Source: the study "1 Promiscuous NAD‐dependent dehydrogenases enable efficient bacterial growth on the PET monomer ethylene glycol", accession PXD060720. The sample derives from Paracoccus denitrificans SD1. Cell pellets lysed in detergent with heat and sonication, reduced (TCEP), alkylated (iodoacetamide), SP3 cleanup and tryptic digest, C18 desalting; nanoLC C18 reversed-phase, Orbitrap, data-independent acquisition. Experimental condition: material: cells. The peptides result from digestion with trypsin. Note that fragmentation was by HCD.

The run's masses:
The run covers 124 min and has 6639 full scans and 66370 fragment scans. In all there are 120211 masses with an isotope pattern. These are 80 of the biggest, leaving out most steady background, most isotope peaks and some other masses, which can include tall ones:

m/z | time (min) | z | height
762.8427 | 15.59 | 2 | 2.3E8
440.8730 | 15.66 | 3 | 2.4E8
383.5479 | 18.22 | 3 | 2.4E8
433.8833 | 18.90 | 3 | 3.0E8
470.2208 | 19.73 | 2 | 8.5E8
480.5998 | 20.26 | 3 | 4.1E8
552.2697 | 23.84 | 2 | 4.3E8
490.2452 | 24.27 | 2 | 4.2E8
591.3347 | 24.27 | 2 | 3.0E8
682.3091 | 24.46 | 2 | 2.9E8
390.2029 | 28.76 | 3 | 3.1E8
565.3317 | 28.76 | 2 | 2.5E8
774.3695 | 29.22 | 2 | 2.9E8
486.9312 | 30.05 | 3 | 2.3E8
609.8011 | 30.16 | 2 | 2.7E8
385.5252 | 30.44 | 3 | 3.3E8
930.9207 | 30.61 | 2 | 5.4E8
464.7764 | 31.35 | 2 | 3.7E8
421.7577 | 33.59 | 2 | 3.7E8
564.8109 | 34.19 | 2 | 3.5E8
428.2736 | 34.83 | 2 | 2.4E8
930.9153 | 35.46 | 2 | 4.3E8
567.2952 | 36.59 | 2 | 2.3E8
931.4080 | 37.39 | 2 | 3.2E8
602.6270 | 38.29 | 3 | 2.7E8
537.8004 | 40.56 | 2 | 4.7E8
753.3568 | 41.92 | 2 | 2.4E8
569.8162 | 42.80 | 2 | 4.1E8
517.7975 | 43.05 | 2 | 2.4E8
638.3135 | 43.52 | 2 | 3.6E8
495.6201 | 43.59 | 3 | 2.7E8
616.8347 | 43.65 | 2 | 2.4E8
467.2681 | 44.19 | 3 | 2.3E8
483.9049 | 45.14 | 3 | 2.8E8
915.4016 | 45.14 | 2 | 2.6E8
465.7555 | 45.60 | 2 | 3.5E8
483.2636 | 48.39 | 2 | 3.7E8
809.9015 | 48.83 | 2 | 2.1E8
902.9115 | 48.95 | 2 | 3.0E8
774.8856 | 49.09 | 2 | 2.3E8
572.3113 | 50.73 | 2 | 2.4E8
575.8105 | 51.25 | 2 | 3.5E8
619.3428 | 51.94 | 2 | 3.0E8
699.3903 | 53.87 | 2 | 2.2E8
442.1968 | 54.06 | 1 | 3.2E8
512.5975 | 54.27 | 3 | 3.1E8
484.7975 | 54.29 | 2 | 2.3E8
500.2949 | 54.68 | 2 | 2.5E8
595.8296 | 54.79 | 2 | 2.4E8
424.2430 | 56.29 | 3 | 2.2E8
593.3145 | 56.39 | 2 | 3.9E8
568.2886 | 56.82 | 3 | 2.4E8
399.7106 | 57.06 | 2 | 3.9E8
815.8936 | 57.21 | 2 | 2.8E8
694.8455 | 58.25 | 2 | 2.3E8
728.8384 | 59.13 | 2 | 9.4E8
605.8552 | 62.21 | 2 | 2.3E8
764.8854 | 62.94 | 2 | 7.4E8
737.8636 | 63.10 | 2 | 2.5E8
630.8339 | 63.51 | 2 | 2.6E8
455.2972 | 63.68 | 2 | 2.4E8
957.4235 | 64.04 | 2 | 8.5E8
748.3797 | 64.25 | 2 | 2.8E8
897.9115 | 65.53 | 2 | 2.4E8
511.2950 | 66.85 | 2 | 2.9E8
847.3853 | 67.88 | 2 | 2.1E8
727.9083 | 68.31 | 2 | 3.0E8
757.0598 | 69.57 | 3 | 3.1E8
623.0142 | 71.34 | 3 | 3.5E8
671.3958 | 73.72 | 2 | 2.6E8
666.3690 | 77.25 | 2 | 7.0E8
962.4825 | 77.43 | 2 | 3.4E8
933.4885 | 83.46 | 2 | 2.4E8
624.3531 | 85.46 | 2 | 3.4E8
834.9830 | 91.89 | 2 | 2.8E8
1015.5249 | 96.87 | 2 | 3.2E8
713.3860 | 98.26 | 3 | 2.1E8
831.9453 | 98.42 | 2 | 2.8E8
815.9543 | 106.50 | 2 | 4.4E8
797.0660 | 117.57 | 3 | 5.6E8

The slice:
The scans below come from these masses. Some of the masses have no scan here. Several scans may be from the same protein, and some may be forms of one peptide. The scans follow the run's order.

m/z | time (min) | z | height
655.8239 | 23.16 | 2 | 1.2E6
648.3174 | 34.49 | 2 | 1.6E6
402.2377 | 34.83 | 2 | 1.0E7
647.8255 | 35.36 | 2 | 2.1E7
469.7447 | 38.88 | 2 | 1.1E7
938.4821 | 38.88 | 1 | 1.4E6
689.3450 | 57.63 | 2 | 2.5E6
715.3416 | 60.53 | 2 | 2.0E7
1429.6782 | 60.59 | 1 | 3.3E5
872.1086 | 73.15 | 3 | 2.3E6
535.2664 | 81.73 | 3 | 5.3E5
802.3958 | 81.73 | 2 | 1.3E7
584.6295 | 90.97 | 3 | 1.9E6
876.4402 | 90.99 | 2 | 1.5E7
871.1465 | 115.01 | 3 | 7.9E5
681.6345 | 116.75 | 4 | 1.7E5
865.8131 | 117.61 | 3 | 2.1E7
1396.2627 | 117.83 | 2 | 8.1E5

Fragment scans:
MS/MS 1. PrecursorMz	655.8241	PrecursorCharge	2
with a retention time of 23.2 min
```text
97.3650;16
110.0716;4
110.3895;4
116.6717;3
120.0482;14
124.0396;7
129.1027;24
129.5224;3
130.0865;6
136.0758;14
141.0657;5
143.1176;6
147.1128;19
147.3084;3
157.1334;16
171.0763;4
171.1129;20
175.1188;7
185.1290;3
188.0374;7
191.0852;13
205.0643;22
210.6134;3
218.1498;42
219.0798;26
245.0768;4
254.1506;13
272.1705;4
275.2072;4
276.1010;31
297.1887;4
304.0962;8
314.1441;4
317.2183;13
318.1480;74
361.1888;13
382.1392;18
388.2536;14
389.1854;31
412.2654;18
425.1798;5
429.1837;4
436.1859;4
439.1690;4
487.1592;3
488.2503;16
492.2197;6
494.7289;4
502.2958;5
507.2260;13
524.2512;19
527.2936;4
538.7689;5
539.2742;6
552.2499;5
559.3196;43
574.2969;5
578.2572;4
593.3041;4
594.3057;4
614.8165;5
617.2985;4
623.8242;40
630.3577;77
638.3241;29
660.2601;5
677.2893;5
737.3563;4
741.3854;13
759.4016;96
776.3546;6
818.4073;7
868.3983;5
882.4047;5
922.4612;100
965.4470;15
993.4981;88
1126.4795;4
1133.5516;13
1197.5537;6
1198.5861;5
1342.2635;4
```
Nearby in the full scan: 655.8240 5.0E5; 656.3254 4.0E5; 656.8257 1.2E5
First choice: LGM[+15.9949]AYEAGNAVAK
Chance of being right: 0.99
Annotated peaks: y1-H2O at 129.1027, y1-NH3 at 130.0865, imm. Y at 136.0758, a2 at 143.1176, y1 at 147.1128, b2 at 171.1129, M[+15.9949]A-CO internal at 191.0852, GM[+15.9949] internal at 205.0643, y2 at 218.1498, M[+15.9949]A internal at 219.0798, b3-CH4SO at 254.1506, GM[+15.9949]A internal at 276.1010, AGNA internal at 314.1441, y3 at 317.2183, b3 at 318.1480, a4 at 361.1888, y4 at 388.2536, b4 at 389.1854, y10-H2O++ at 488.2503, y5 at 502.2958, a5 at 524.2512, b5 at 552.2499, y6 at 559.3196, prec-CH4SO++ at 623.8242, y7 at 630.3577, y8-H2O at 741.3854, y8 at 759.4016, y9 at 922.4612, y10 at 993.4981, y12-CH4SO at 1133.5516, y12 at 1197.5537

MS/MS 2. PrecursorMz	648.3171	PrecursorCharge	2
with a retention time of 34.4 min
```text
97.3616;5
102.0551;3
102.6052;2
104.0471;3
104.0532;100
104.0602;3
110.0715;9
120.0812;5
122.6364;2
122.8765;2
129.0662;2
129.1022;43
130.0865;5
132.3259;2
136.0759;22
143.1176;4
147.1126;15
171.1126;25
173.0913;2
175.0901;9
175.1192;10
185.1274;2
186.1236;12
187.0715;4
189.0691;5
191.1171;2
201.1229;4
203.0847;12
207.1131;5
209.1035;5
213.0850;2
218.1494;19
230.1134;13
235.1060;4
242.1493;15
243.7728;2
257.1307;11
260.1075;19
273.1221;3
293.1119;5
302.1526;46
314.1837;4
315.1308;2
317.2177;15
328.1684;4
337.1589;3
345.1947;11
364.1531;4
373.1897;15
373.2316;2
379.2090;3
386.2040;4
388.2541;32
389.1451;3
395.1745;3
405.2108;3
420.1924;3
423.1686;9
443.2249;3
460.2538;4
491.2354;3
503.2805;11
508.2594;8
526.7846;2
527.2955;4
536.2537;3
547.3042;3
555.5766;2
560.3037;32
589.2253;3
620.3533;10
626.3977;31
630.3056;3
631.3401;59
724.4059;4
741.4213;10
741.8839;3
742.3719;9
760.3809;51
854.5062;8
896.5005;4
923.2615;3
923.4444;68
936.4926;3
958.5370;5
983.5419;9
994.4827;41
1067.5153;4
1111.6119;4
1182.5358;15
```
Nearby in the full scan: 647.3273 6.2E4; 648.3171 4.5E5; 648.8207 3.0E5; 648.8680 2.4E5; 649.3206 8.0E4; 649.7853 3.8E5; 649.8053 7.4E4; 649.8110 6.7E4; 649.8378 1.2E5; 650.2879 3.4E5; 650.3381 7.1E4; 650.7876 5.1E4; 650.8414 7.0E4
Against scan 1, this peptide measures about 15.01 Da lighter. Recurring here: scan 1's b2, y1, y2, y3 and y4. Moved by the same mass: scan 1's y12 to 1182.5358.
First choice: LGMAYEAGN[+0.9840]AVAK
Chance of being right: 0.99
Annotated peaks: imm. E at 102.0551, imm. M at 104.0532, AG internal at 129.0662, y1-H2O at 129.1022, y1-NH3 at 130.0865, imm. Y at 136.0759, a2 at 143.1176, y1 at 147.1126, b2 at 171.1126, MA-CO internal at 175.0901, N[+0.9840]A internal at 187.0715, GM internal at 189.0691, y2-NH3 at 201.1229, MA internal at 203.0847, AY-CO internal at 207.1131, y2 at 218.1494, AY internal at 235.1060, AVA internal at 242.1493, GMA internal at 260.1075, YE internal at 293.1119, b3 at 302.1526, AGN[+0.9840]A internal at 315.1308, y3 at 317.2177, a4 at 345.1947, b4 at 373.1897, y4 at 388.2541, GMAY internal at 423.1686, y5 at 503.2805, a5 at 508.2594, b5 at 536.2537, y6 at 560.3037, y7 at 631.3401, y8-H2O at 742.3719, y8 at 760.3809, y9 at 923.4444, y10 at 994.4827, y12 at 1182.5358

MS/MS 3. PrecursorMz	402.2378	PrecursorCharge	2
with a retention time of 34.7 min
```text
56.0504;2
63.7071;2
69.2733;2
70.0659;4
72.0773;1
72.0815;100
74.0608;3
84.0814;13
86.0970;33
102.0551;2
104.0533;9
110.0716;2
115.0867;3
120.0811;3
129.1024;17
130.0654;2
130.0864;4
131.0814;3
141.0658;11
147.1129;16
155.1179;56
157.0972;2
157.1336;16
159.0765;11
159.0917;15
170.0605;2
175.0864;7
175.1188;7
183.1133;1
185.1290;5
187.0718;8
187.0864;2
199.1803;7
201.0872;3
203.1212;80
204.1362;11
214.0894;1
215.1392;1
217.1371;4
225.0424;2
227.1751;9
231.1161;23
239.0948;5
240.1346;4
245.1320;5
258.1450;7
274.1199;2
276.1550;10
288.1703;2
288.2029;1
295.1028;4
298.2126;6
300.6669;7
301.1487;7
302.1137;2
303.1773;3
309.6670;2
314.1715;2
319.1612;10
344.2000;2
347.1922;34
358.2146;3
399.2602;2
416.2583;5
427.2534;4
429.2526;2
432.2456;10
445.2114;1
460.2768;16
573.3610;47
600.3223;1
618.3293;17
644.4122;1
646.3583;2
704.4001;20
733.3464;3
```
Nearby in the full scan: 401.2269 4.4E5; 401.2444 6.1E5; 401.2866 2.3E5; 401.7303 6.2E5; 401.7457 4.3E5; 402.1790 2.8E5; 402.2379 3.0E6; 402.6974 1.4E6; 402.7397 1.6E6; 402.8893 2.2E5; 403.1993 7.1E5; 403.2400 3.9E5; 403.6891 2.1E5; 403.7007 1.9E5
First choice: VMLIAEK
Chance of being right: 0.99
Annotated peaks: imm. V at 72.0815, imm. K-NH3 at 84.0814, imm. L/I at 86.0970, imm. E at 102.0551, imm. M at 104.0533, y1-H2O at 129.1024, y1-NH3 at 130.0864, y1 at 147.1129, IA-CO internal at 157.1336, IA internal at 185.1290, LI-CO internal at 199.1803, AE internal at 201.0872, a2 at 203.1212, ML-CO internal at 217.1371, LI internal at 227.1751, b2 at 231.1161, ML internal at 245.1320, y2-H2O at 258.1450, y2 at 276.1550, LIA internal at 298.2126, IAE internal at 314.1715, b3 at 344.2000, y3 at 347.1922, MLI internal at 358.2146, LIAE internal at 427.2534, MLIA internal at 429.2526, y4 at 460.2768, y5 at 573.3610, y6 at 704.4001

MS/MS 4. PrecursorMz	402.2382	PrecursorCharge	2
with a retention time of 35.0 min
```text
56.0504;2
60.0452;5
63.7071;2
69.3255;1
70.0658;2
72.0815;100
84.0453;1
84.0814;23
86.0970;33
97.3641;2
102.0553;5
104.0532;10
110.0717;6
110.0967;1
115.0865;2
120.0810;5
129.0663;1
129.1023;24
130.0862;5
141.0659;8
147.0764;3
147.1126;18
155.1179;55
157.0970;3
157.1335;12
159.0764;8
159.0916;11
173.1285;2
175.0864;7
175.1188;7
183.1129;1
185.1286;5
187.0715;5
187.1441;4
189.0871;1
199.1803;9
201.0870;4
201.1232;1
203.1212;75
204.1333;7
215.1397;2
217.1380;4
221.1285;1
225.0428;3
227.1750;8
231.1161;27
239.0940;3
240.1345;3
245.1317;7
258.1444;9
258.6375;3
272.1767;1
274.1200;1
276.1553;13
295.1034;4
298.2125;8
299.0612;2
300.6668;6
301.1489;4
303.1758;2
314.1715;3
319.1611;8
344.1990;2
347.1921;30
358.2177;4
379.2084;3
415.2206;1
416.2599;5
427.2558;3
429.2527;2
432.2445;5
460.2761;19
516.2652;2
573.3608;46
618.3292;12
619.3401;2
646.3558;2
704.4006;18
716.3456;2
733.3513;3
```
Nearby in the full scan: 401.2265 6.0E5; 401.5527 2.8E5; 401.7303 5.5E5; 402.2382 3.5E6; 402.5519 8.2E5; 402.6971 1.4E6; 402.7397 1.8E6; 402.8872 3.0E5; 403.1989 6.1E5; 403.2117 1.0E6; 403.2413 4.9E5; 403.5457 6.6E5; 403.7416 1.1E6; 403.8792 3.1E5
Same precursor as scan 3 and at about the same time. Shared peaks include that scan's b2, b3, y1, y2, y3, y4, y5 and y6.
First choice: VMLIAEK
Chance of being right: 0.99
Annotated peaks: imm. V at 72.0815, imm. E-H2O at 84.0453, imm. K-NH3 at 84.0814, imm. L/I at 86.0970, imm. E at 102.0553, imm. M at 104.0532, y1-H2O at 129.1023, y1-NH3 at 130.0862, y1 at 147.1126, IA-CO internal at 157.1335, IA internal at 185.1286, LI-CO internal at 199.1803, AE internal at 201.0870, a2 at 203.1212, ML-CO internal at 217.1380, LI internal at 227.1750, b2 at 231.1161, ML internal at 245.1317, y2-H2O at 258.1444, y2 at 276.1553, LIA internal at 298.2125, IAE internal at 314.1715, b3 at 344.1990, y3 at 347.1921, MLI internal at 358.2177, LIAE internal at 427.2558, MLIA internal at 429.2527, y4 at 460.2761, y5 at 573.3608, y6 at 704.4006

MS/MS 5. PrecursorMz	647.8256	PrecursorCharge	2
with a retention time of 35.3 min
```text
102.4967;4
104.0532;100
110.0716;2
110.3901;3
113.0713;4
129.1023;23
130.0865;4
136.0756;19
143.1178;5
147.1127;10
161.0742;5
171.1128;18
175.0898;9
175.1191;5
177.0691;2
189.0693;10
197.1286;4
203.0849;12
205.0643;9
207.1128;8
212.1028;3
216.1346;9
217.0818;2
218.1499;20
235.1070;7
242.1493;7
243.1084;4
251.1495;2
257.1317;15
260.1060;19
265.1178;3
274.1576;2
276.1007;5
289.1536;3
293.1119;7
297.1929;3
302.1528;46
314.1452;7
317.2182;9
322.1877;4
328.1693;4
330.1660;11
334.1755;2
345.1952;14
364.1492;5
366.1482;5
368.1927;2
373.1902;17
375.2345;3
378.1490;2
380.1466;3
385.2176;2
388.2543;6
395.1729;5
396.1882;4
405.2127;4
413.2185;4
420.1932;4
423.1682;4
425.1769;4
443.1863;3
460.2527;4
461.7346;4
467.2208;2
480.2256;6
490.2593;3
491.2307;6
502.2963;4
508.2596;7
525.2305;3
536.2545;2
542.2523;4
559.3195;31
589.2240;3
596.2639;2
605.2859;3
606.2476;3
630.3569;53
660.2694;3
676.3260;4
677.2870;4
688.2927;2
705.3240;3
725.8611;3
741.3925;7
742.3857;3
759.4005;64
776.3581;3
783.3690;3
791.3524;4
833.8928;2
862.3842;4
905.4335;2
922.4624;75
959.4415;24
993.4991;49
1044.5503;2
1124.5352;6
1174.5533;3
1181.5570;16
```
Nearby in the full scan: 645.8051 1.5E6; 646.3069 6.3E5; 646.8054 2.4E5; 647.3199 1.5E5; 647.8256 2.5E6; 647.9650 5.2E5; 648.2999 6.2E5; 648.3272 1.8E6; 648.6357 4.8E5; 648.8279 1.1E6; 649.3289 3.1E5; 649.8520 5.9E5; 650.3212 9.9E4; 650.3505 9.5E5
Against scan 2, this peptide measures about 0.98 Da lighter. Shared peaks include scan 2's b2, b3, b4, b5, y1, y2, y3 and y4. Shifted by that mass: scan 2's y5 to 502.2963, y6 to 559.3195, y7 to 630.3569, y8 to 759.4005, y9 to 922.4624.
First choice: LGMAYEAGNAVAK
Chance of being right: 0.99
Annotated peaks: imm. M at 104.0532, y1-H2O at 129.1023, y1-NH3 at 130.0865, imm. Y at 136.0756, a2 at 143.1178, y1 at 147.1127, GM-CO internal at 161.0742, b2 at 171.1128, MA-CO internal at 175.0898, GM internal at 189.0693, MA internal at 203.0849, AY-CO internal at 207.1128, y2 at 218.1499, AY internal at 235.1070, AVA internal at 242.1493, AGN internal at 243.1084, GMA internal at 260.1060, YE-CO internal at 265.1178, a3 at 274.1576, YE internal at 293.1119, b3 at 302.1528, AGNA internal at 314.1452, y3 at 317.2182, a4 at 345.1952, AYE internal at 364.1492, MAY internal at 366.1482, b4 at 373.1902, y4 at 388.2543, GMAY internal at 423.1682, y9++ at 461.7346, y5 at 502.2963, a5 at 508.2596, b5 at 536.2545, y6 at 559.3195, y7 at 630.3569, y8-H2O at 741.3925, y8 at 759.4005, y9-NH3 at 905.4335, y9 at 922.4624, y10 at 993.4991, y11 at 1124.5352, y12 at 1181.5570

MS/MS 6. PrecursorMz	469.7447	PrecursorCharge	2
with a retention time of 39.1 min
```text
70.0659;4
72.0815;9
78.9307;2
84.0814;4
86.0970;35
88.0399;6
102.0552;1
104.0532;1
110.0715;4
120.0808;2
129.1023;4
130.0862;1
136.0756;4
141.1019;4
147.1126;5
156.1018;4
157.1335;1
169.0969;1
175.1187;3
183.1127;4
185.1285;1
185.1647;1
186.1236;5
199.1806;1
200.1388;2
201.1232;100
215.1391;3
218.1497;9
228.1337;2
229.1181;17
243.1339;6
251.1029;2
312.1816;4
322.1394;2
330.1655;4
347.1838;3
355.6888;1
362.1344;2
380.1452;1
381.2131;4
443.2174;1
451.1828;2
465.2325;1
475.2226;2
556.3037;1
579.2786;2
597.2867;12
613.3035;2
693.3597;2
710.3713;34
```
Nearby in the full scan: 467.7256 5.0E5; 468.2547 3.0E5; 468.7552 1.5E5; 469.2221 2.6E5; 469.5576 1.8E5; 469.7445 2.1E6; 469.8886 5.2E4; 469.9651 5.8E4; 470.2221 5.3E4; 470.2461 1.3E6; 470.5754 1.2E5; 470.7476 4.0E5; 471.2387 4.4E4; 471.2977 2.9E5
First choice: DILESYAK
Chance of being right: 0.99
Annotated peaks: imm. K-NH3 at 84.0814, imm. L/I at 86.0970, a1 at 88.0399, imm. E at 102.0552, y1-H2O at 129.1023, y1-NH3 at 130.0862, imm. Y at 136.0756, y1 at 147.1126, y2-H2O at 200.1388, a2 at 201.1232, LE-CO internal at 215.1391, y2 at 218.1497, b2 at 229.1181, LE internal at 243.1339, SY internal at 251.1029, SYA internal at 322.1394, LES internal at 330.1655, y6++ at 355.6888, ESY-H2O internal at 362.1344, ESY internal at 380.1452, y3 at 381.2131, ESYA internal at 451.1828, y5-H2O at 579.2786, y5 at 597.2867, y6 at 710.3713

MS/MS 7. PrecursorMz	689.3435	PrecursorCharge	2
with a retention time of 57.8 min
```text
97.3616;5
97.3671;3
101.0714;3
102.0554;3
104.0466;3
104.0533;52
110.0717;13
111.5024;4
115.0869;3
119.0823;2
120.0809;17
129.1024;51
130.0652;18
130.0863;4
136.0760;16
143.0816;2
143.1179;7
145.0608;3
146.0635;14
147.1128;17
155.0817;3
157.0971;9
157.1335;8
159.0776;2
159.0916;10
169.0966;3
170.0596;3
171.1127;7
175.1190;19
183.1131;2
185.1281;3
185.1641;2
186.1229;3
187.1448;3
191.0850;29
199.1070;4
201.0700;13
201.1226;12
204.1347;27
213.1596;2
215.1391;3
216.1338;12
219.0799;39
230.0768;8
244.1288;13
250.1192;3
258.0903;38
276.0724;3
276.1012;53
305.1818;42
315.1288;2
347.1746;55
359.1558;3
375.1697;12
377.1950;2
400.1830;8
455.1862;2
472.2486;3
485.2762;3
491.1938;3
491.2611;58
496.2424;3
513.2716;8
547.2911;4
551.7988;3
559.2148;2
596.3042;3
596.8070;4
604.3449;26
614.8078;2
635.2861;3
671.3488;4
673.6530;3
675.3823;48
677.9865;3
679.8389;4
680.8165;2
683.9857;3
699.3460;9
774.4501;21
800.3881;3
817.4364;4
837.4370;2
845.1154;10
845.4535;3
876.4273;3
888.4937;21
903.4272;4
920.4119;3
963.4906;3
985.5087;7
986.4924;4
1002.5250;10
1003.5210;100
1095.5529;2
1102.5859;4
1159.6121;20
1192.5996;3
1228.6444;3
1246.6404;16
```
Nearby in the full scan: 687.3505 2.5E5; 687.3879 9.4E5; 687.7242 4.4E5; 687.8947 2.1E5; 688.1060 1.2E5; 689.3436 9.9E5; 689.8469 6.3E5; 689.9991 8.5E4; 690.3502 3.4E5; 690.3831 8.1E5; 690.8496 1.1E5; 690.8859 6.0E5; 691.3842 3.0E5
First choice: MSGVN[+0.9840]NVALWTGK
Chance of being right: 0.98
Annotated peaks: imm. M at 104.0533, y1-H2O at 129.1024, y1-NH3 at 130.0863, VA-CO internal at 143.1179, SG internal at 145.0608, y1 at 147.1128, GV internal at 157.0971, AL-CO internal at 157.1335, TG internal at 159.0776, imm. W at 159.0916, VA internal at 171.1127, AL internal at 185.1281, y2-H2O at 186.1229, a2 at 191.0850, b2-H2O at 201.0700, y2 at 204.1347, b2 at 219.0799, N[+0.9840]N internal at 230.0768, SGV internal at 244.1288, b3-H2O at 258.0903, b3 at 276.1012, y3 at 305.1818, a4 at 347.1746, SGVN[+0.9840] internal at 359.1558, b4 at 375.1697, N[+0.9840]NVA internal at 400.1830, y4 at 491.2611, y10++ at 551.7988, y5 at 604.3449, y6 at 675.3823, y7 at 774.4501, y8 at 888.4937, y9-H2O at 985.5087, y9-NH3 at 986.4924, y9 at 1003.5210, y10 at 1102.5859, y11 at 1159.6121, y12 at 1246.6404

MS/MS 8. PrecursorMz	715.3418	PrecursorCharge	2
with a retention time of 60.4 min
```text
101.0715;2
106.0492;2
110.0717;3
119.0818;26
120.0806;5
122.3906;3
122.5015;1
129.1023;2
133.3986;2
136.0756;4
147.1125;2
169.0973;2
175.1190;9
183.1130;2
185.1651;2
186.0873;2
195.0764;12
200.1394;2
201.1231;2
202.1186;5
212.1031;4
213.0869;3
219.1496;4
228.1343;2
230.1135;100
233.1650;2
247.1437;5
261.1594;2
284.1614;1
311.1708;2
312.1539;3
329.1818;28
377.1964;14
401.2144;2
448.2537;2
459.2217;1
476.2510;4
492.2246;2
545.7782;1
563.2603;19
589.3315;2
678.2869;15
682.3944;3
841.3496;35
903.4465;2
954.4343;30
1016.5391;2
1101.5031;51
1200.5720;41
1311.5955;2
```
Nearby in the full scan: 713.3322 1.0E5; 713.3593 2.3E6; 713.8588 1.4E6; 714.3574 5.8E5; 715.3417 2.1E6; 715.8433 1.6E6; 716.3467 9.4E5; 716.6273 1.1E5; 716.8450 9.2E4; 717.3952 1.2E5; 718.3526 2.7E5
First choice: TQVFLYDADMAR
Chance of being right: 0.99
Annotated peaks: imm. Q at 101.0715, imm. F at 120.0806, imm. Y at 136.0756, y1 at 175.1190, QV-CO internal at 200.1394, a2 at 202.1186, b2-H2O at 212.1031, b2-NH3 at 213.0869, VF-CO internal at 219.1496, QV internal at 228.1343, b2 at 230.1135, FL-CO internal at 233.1650, VF internal at 247.1437, FL internal at 261.1594, b3-H2O at 311.1708, b3-NH3 at 312.1539, b3 at 329.1818, y3 at 377.1964, a4 at 448.2537, b4-NH3 at 459.2217, b4 at 476.2510, y4 at 492.2246, y5 at 563.2603, b5 at 589.3315, y6 at 678.2869, y7 at 841.3496, y8 at 954.4343, y9 at 1101.5031, y10 at 1200.5720, y11-NH3 at 1311.5955

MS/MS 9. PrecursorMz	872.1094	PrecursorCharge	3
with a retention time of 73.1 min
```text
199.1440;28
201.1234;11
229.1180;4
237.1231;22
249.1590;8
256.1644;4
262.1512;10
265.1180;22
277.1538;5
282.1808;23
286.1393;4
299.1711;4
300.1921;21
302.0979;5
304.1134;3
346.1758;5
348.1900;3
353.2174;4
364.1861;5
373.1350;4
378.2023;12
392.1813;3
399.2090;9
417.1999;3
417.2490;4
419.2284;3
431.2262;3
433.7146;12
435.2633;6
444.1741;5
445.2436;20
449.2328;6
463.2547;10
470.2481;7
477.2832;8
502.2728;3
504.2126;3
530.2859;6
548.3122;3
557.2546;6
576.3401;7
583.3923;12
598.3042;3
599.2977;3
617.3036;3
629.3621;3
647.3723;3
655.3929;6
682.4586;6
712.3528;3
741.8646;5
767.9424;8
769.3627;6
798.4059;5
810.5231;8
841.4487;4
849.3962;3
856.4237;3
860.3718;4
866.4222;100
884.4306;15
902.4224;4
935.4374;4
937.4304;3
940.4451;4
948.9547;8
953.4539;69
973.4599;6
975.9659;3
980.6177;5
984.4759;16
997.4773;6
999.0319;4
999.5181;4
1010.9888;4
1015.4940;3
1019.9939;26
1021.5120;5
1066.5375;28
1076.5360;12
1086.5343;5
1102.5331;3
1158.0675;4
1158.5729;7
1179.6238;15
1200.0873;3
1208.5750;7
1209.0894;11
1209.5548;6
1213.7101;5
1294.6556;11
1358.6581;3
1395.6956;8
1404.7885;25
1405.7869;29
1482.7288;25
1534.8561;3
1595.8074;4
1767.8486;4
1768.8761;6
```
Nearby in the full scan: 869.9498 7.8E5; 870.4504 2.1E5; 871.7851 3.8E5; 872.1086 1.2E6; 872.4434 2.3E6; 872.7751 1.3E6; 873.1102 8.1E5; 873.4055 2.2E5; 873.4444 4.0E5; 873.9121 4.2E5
First choice: VVTYIAAEGDISTDLLSPGNQAHSR
Chance of being right: 0.99
Annotated peaks: b2 at 199.1440, VT internal at 201.1234, DI internal at 229.1180, TY-CO internal at 237.1231, YI-CO internal at 249.1590, IAA internal at 256.1644, y2 at 262.1512, TY internal at 265.1180, YI internal at 277.1538, b3-H2O at 282.1808, GDI internal at 286.1393, b3 at 300.1921, EGD internal at 302.0979, STD internal at 304.1134, VTY-H2O internal at 346.1758, YIA internal at 348.1900, VTY internal at 364.1861, AEGD internal at 373.1350, TYI internal at 378.2023, y3 at 399.2090, DIST internal at 417.1999, YIAA internal at 419.2284, y8++ at 433.7146, a4 at 435.2633, b4-H2O at 445.2436, b4 at 463.2547, y4 at 470.2481, b5 at 576.3401, y5 at 598.3042, b6-H2O at 629.3621, b6 at 647.3723, y6 at 712.3528, y14++ at 741.8646, y7 at 769.3627, y15++ at 798.4059, y8-NH3 at 849.3962, y8 at 866.4222, y17++ at 884.4306, y9-H2O at 935.4374, y18-NH3++ at 940.4451, y18++ at 948.9547, y9 at 953.4539, y19-NH3++ at 975.9659, y19++ at 984.4759, y20-H2O++ at 1010.9888, y20++ at 1019.9939, y10 at 1066.5375, y21++ at 1076.5360, y22++ at 1158.0675, y22++ isotope at 1158.5729, y11 at 1179.6238, y23-NH3++ at 1200.0873, y23++ at 1208.5750, y12 at 1294.6556, y13 at 1395.6956, y14 at 1482.7288, y15 at 1595.8074, y17 at 1767.8486

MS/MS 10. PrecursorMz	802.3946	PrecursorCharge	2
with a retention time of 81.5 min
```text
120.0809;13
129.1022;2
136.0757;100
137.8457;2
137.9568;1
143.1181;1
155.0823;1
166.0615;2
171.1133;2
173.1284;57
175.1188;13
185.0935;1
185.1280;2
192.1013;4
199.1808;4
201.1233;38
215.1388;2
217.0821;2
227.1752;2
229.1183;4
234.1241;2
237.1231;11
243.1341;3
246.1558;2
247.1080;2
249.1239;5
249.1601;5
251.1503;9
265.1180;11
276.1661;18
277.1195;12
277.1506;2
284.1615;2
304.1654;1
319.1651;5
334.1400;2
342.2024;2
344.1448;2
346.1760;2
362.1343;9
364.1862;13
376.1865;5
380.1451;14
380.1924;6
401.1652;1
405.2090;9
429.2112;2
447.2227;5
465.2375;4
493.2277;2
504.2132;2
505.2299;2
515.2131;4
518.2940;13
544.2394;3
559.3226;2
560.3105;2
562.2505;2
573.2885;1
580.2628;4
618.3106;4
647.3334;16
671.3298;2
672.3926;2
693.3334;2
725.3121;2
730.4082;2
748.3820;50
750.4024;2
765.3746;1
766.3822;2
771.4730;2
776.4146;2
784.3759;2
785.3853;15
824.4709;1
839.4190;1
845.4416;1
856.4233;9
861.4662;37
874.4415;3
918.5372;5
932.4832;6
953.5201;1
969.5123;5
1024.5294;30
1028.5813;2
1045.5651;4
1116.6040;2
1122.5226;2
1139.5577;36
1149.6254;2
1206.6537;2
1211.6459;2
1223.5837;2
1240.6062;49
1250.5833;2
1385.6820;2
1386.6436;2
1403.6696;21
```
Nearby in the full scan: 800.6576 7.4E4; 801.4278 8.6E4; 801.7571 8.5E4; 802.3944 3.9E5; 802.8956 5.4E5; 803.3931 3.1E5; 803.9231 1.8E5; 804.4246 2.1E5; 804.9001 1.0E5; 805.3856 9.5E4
First choice: SLYTDYLTEIETR
Chance of being right: 0.99
Annotated peaks: imm. Y at 136.0757, a2 at 173.1284, y1 at 175.1188, b2 at 201.1233, LT internal at 215.1388, TD internal at 217.0821, YT-CO internal at 237.1231, EI internal at 243.1341, YT-H2O internal at 247.1080, YT internal at 265.1180, y2 at 276.1661, b3-H2O at 346.1760, YTD-H2O internal at 362.1343, b3 at 364.1862, YTD internal at 380.1451, y3 at 405.2090, b4-H2O at 447.2227, b4 at 465.2375, LYTD internal at 493.2277, y4 at 518.2940, b5-H2O at 562.2505, b5 at 580.2628, y5 at 647.3334, y11-H2O++ at 693.3334, b6-H2O at 725.3121, y6 at 748.3820, y7 at 861.4662, y8 at 1024.5294, y9-NH3 at 1122.5226, y9 at 1139.5577, y10-NH3 at 1223.5837, y10 at 1240.6062, y11-NH3 at 1386.6436, y11 at 1403.6696

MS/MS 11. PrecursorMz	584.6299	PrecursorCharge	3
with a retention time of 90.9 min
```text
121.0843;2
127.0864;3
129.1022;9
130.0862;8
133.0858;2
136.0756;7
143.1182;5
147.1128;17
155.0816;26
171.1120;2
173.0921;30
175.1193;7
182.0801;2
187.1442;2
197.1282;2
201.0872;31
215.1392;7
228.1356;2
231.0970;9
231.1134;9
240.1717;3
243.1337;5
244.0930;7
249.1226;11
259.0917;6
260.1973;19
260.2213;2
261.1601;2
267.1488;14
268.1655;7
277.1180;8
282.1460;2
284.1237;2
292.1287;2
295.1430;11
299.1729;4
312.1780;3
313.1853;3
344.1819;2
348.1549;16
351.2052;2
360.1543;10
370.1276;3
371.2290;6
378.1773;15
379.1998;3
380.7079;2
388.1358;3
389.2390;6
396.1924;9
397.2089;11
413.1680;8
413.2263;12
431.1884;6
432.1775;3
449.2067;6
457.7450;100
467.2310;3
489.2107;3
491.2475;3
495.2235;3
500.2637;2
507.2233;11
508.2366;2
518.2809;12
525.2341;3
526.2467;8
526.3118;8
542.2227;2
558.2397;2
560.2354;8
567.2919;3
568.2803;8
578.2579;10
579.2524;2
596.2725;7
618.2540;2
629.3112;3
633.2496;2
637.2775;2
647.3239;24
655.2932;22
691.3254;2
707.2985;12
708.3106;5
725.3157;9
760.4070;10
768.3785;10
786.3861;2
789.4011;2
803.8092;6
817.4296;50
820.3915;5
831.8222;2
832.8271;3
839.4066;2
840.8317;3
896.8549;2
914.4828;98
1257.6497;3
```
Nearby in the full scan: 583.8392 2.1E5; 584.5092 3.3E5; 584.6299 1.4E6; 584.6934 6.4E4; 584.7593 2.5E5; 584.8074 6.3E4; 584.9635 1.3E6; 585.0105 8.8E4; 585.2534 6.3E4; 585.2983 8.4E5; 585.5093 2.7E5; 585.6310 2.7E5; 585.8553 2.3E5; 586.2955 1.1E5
First choice: AEFFTELPGIEEEIK
Chance of being right: 0.99
Annotated peaks: PG-CO internal at 127.0864, y1-H2O at 129.1022, y1-NH3 at 130.0862, GI-CO internal at 143.1182, y1 at 147.1128, PG internal at 155.0816, GI internal at 171.1120, a2 at 173.0921, b2 at 201.0872, EL-CO internal at 215.1392, TE internal at 231.0970, FT-H2O internal at 231.1134, EL internal at 243.1337, FT internal at 249.1226, EE internal at 259.0917, y2 at 260.1973, FF-CO internal at 267.1488, LPG internal at 268.1655, EF internal at 277.1180, FF internal at 295.1430, TEL internal at 344.1819, b3 at 348.1549, y3-H2O at 371.2290, y6++ at 380.7079, EEE internal at 388.1358, y3 at 389.2390, FFT internal at 396.1924, ELPG internal at 397.2089, y8++ at 457.7450, a4 at 467.2310, FTEL internal at 491.2475, b4 at 495.2235, y4 at 518.2809, EFFT internal at 525.2341, PGIEE internal at 526.2467, a5 at 568.2803, b5-H2O at 578.2579, b5 at 596.2725, y5-H2O at 629.3112, y5 at 647.3239, PGIEEE internal at 655.2932, b6-H2O at 707.2985, b6 at 725.3157, y6 at 760.4070, y7 at 817.4296, b7-H2O at 820.3915, y8 at 914.4828, y11 at 1257.6497

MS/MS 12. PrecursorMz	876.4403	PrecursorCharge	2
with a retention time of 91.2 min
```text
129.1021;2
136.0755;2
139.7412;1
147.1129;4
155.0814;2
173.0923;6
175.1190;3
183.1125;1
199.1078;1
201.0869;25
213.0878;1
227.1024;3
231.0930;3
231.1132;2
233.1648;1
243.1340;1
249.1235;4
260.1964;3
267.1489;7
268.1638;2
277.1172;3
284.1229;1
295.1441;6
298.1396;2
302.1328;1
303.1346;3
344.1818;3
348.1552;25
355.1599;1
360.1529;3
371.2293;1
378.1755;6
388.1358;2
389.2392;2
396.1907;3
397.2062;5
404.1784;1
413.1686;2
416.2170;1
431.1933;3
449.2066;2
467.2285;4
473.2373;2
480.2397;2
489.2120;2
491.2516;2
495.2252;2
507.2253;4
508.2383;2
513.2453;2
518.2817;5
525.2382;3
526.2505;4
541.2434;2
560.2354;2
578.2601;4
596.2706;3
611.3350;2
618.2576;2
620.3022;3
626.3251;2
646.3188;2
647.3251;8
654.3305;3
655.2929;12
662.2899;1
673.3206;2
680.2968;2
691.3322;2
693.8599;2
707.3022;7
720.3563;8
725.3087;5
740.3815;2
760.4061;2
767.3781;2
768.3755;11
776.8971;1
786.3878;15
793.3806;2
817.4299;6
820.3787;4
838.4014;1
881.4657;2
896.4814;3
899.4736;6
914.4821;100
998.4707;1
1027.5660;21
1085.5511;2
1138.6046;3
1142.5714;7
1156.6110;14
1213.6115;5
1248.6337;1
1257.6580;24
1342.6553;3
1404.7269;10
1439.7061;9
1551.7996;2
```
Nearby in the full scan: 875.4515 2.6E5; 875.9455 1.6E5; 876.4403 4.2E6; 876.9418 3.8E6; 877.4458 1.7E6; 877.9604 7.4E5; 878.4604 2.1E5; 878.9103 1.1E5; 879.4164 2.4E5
Same neutral mass as scan 11, at another charge and at about the same time. The peaks in common include that scan's y2, y3, y4, y5, y6, y7, y8 and y11.
First choice: AEFFTELPGIEEEIK
Chance of being right: 0.99
Annotated peaks: y1-H2O at 129.1021, y1 at 147.1129, PG internal at 155.0814, a2 at 173.0923, b2 at 201.0869, FT-H2O internal at 231.1132, EL internal at 243.1340, FT internal at 249.1235, y2 at 260.1964, FF-CO internal at 267.1489, LPG internal at 268.1638, EF internal at 277.1172, FF internal at 295.1441, TEL internal at 344.1818, b3 at 348.1552, y3-H2O at 371.2293, EEE internal at 388.1358, y3 at 389.2392, FFT internal at 396.1907, ELPG internal at 397.2062, a4 at 467.2285, FTEL internal at 491.2516, b4 at 495.2252, y4 at 518.2817, EFFT internal at 525.2382, PGIEE internal at 526.2505, b5-H2O at 578.2601, b5 at 596.2706, y5 at 647.3251, PGIEEE internal at 655.2929, y12-H2O++ at 693.8599, b6-H2O at 707.3022, b6 at 725.3087, y6 at 760.4061, y7 at 817.4299, b7 at 838.4014, y8 at 914.4821, y9 at 1027.5660, y10-H2O at 1138.6046, y10 at 1156.6110, y11 at 1257.6580, y12 at 1404.7269, y13 at 1551.7996
Likely also present: VTLPEAGWLPEGWAAR [z=2] - y1 at 175.1190, b6 at 611.3350, y7 at 786.3878, y8 at 899.4736, y9 at 1085.5511, y10 at 1142.5714, y11 at 1213.6115, y12 at 1342.6553, y13 at 1439.7061

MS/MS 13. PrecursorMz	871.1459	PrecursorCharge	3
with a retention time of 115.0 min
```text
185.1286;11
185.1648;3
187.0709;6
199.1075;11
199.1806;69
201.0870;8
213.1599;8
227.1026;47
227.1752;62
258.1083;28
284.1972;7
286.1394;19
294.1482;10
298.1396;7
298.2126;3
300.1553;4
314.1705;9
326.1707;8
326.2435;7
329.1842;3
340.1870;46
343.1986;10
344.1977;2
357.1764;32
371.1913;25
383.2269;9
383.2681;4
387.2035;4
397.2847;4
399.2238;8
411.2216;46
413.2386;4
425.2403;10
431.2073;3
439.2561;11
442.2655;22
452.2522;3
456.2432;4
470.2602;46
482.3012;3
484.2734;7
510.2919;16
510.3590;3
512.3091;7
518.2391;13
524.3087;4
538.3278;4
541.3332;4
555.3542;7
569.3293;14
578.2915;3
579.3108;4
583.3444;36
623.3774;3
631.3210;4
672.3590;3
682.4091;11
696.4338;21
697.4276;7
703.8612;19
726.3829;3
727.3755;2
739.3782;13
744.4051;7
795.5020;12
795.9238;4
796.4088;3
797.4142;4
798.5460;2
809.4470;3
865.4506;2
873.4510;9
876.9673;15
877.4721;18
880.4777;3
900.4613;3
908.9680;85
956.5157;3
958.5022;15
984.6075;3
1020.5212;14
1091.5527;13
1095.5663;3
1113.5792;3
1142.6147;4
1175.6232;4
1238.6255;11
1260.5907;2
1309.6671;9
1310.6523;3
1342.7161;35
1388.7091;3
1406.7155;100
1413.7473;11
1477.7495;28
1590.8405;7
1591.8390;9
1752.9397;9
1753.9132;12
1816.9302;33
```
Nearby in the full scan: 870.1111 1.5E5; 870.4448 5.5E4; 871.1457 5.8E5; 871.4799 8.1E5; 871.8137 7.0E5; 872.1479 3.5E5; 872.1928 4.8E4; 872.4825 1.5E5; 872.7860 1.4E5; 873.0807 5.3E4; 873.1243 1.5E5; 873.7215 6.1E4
First choice: IIVGEAIVPEIAPAFAFELLSHM[+15.9949]K
Chance of being right: 0.99
Annotated peaks: AI internal at 185.1286, IV-CO internal at 185.1648, GE internal at 187.0709, PE-CO internal at 199.1075, a2 at 199.1806, EA internal at 201.0870, IV internal at 213.1599, PE internal at 227.1026, b2 at 227.1752, GEA internal at 258.1083, AIV internal at 284.1972, VGE internal at 286.1394, y2 at 294.1482, EAI internal at 314.1705, VPE internal at 326.1707, b3 at 326.2435, PEI internal at 340.1870, VGEA internal at 357.1764, GEAI internal at 371.1913, b4 at 383.2681, APAF internal at 387.2035, IVGE internal at 399.2238, PEIA internal at 411.2216, EAIV internal at 413.2386, y3 at 431.2073, IVPE internal at 439.2561, b5 at 512.3091, y4 at 518.2391, a6 at 555.3542, PEIAPA internal at 579.3108, b6 at 583.3444, y5 at 631.3210, b7 at 696.4338, y12++ at 703.8612, y6-NH3 at 727.3755, y13++ at 739.3782, y6 at 744.4051, b8 at 795.5020, y14++ at 795.9238, y7-CH4SO at 809.4470, y7 at 873.4510, y16-CH4SO++ at 876.9673, y16-CH4SO++ isotope at 877.4721, y16-NH3++ at 900.4613, y16++ at 908.9680, y8-CH4SO at 956.5157, y17++ at 958.5022, y8 at 1020.5212, y9 at 1091.5527, y10 at 1238.6255, y11 at 1309.6671, y12-CH4SO at 1342.7161, y12-H2O at 1388.7091, y12 at 1406.7155, y13-CH4SO at 1413.7473, y13 at 1477.7495, y14 at 1590.8405, y14 isotope at 1591.8390, y16-CH4SO at 1752.9397, y16 at 1816.9302

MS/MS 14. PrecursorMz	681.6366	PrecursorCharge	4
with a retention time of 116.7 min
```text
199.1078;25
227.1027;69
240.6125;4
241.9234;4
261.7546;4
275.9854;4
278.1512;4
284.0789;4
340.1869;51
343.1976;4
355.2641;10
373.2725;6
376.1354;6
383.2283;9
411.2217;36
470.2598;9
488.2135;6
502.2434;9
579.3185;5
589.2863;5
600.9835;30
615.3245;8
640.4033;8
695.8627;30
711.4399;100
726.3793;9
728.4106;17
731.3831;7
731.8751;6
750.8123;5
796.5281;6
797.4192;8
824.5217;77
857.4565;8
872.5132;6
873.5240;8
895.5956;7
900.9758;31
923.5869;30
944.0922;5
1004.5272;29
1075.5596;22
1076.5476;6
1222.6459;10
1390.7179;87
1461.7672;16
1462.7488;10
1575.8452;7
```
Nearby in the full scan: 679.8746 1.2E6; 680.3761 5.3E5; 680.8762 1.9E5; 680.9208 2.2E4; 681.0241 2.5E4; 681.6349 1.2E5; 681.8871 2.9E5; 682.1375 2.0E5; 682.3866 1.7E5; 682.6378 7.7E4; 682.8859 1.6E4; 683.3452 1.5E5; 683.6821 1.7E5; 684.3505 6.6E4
First choice: KIIVGEAIVPEIAPAFAFELLSHMK
Chance of being right: 0.99
Annotated peaks: PE-CO internal at 199.1078, PE internal at 227.1027, y2 at 278.1512, PEI internal at 340.1869, b3 at 355.2641, PEIA internal at 411.2217, y4 at 502.2434, y16+++ at 600.9835, y5 at 615.3245, b6 at 640.4033, y12++ at 695.8627, b7 at 711.4399, y6 at 728.4106, y13++ at 731.3831, a8 at 796.5281, b8 at 824.5217, y7 at 857.4565, a9 at 895.5956, y16++ at 900.9758, b9 at 923.5869, y8 at 1004.5272, y9 at 1075.5596, y10 at 1222.6459, y12 at 1390.7179, y13 at 1461.7672

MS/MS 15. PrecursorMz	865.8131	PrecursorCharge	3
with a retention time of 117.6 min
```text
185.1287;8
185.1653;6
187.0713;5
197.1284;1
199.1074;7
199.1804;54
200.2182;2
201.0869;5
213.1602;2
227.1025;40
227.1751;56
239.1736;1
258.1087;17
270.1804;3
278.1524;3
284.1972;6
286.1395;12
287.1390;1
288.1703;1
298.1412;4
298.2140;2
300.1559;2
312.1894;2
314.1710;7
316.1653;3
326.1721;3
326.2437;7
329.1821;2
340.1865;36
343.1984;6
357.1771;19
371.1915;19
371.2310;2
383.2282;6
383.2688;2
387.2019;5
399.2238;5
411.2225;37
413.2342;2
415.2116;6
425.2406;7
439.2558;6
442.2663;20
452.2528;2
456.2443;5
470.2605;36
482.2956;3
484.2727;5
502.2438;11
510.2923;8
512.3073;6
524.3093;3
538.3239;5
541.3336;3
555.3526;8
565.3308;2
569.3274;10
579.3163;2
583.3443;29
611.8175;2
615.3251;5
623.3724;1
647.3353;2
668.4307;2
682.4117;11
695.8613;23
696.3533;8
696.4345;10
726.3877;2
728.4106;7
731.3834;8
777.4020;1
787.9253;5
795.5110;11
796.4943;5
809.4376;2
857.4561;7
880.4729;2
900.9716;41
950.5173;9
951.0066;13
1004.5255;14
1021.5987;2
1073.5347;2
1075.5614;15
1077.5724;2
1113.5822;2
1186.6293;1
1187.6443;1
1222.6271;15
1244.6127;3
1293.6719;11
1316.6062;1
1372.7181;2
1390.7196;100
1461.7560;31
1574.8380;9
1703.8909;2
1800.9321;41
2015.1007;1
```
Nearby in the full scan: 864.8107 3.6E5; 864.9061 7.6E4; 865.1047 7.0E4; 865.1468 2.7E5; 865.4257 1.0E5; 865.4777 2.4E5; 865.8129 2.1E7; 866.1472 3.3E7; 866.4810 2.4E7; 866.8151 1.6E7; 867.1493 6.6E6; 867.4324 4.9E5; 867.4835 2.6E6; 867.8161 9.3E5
Relative to scan 13, this peptide measures about 16.00 Da lighter. Shared peaks include scan 13's b2, b3, b4, b5, b6 and b7. Shifted by that mass: scan 13's y2 to 278.1524, y3 to 415.2116, y4 to 502.2438, y5 to 615.3251, y6 to 728.4106.
First choice: IIVGEAIVPEIAPAFAFELLSHMK
Chance of being right: 0.99
Annotated peaks: AI internal at 185.1287, IV-CO internal at 185.1653, GE internal at 187.0713, VP internal at 197.1284, PE-CO internal at 199.1074, a2 at 199.1804, EA internal at 201.0869, IV internal at 213.1602, PE internal at 227.1025, b2 at 227.1751, GEA internal at 258.1087, IVG internal at 270.1804, y2 at 278.1524, AIV internal at 284.1972, VGE internal at 286.1395, EAI internal at 314.1710, PAF internal at 316.1653, VPE internal at 326.1721, b3 at 326.2437, PEI internal at 340.1865, VGEA internal at 357.1771, GEAI internal at 371.1915, b4 at 383.2688, APAF internal at 387.2019, IVGE internal at 399.2238, PEIA internal at 411.2225, y3 at 415.2116, IVPE internal at 439.2558, y4 at 502.2438, b5 at 512.3073, a6 at 555.3526, b6-H2O at 565.3308, PEIAPA internal at 579.3163, b6 at 583.3443, y10++ at 611.8175, y5 at 615.3251, y11++ at 647.3353, a7 at 668.4307, y12++ at 695.8613, b7 at 696.4345, y6 at 728.4106, y13++ at 731.3834, y14++ at 787.9253, y7 at 857.4561, y16++ at 900.9716, y8 at 1004.5255, b10 at 1021.5987, y9 at 1075.5614, y10 at 1222.6271, y11 at 1293.6719, y12-H2O at 1372.7181, y12 at 1390.7196, y13 at 1461.7560, y14 at 1574.8380, y15 at 1703.8909, y16 at 1800.9321

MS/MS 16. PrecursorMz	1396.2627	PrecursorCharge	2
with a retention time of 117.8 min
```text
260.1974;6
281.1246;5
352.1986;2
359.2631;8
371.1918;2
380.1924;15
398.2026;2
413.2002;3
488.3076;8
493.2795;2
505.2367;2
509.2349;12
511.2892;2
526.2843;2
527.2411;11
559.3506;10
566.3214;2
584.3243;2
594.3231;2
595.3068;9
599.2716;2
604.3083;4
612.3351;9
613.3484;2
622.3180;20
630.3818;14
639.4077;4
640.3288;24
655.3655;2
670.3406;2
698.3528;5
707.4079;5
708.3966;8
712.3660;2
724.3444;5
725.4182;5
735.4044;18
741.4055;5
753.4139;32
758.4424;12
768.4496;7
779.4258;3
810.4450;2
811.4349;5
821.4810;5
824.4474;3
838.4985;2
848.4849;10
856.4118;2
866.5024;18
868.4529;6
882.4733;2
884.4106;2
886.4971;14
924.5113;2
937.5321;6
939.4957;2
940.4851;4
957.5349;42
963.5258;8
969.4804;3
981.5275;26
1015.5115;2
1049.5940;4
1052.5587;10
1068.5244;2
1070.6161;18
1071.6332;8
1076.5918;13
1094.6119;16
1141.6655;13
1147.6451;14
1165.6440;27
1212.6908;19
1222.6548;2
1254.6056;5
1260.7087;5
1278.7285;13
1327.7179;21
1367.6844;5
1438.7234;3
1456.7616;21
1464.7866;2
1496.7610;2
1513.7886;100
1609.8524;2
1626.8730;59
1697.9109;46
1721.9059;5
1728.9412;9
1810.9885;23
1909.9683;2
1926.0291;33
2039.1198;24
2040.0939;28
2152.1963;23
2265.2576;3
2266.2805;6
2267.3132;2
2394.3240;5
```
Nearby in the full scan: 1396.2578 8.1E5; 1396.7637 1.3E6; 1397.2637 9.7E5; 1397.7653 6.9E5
First choice: GGPSVEILLDLALGEDAAIAQQAAEVLK
Chance of being right: 0.99
Annotated peaks: y2 at 260.1974, b4-H2O at 281.1246, y3 at 359.2631, ALGE internal at 371.1918, b5-H2O at 380.1924, b5 at 398.2026, PSVE internal at 413.2002, y4 at 488.3076, b6-H2O at 509.2349, PSVEI internal at 526.2843, b6 at 527.2411, y5 at 559.3506, a7 at 612.3351, y6-NH3 at 613.3484, b7-H2O at 622.3180, y6 at 630.3818, b7 at 640.3288, a8 at 725.4182, b8-H2O at 735.4044, y7-NH3 at 741.4055, b8 at 753.4139, y7 at 758.4424, a9 at 838.4985, b9-H2O at 848.4849, b9 at 866.5024, y8 at 886.4971, y9 at 957.5349, y19++ at 963.5258, b10 at 981.5275, y10 at 1070.6161, y21++ at 1076.5918, b11 at 1094.6119, y11 at 1141.6655, b12-H2O at 1147.6451, b12 at 1165.6440, y12 at 1212.6908, b13-H2O at 1260.7087, b13 at 1278.7285, y13 at 1327.7179, y14 at 1456.7616, b15 at 1464.7866, y15-NH3 at 1496.7610, y15 at 1513.7886, y16-NH3 at 1609.8524, y16 at 1626.8730, y17 at 1697.9109, b18 at 1721.9059, y18 at 1810.9885, y19 at 1926.0291, y20 at 2039.1198, y21 at 2152.1963, y22 at 2265.2576, y23 at 2394.3240

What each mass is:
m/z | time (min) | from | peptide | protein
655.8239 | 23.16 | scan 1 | LGM[+15.9949]AYEAGNAVAK | Aconitase (A1BAT6)
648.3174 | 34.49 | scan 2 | LGMAYEAGN[+0.9840]AVAK | Aconitase (A1BAT6)
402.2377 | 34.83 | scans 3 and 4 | VMLIAEK | Aconitase (A1BAT6)
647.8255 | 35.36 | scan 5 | LGMAYEAGNAVAK | Aconitase (A1BAT6)
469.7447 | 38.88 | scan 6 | DILESYAK | Aconitase (A1BAT6)
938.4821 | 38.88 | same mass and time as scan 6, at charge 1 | DILESYAK | Aconitase (A1BAT6)
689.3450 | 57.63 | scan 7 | MSGVN[+0.9840]NVALWTGK | Aconitase (A1BAT6)
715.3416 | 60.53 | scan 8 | TQVFLYDADMAR | Aconitase (A1BAT6)
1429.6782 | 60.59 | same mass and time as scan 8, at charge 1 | TQVFLYDADMAR | Aconitase (A1BAT6)
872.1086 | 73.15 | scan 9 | VVTYIAAEGDISTDLLSPGNQAHSR | Aconitase (A1BAT6)
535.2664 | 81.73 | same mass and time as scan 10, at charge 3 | SLYTDYLTEIETR | Aconitase (A1BAT6)
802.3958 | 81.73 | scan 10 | SLYTDYLTEIETR | Aconitase (A1BAT6)
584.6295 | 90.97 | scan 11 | AEFFTELPGIEEEIK | Aconitase (A1BAT6)
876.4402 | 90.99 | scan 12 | AEFFTELPGIEEEIK | Aconitase (A1BAT6)
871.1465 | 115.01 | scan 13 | IIVGEAIVPEIAPAFAFELLSHM[+15.9949]K | Aconitase (A1BAT6)
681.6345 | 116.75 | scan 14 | KIIVGEAIVPEIAPAFAFELLSHMK | Aconitase (A1BAT6)
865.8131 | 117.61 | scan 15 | IIVGEAIVPEIAPAFAFELLSHMK | Aconitase (A1BAT6)
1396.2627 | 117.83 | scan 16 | GGPSVEILLDLALGEDAAIAQQAAEVLK | Aconitase (A1BAT6)

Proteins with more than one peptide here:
- Scans 1, 2, 3, 4, 5, 6, 7, 8, 9, 10, 11, 12, 13, 14, 15 and 16: 11 peptides of Aconitase (Pden_4567, A1BAT6). These scans cover residues 2-14, 73-198, 229-235 and 245-257 of its 930 residues.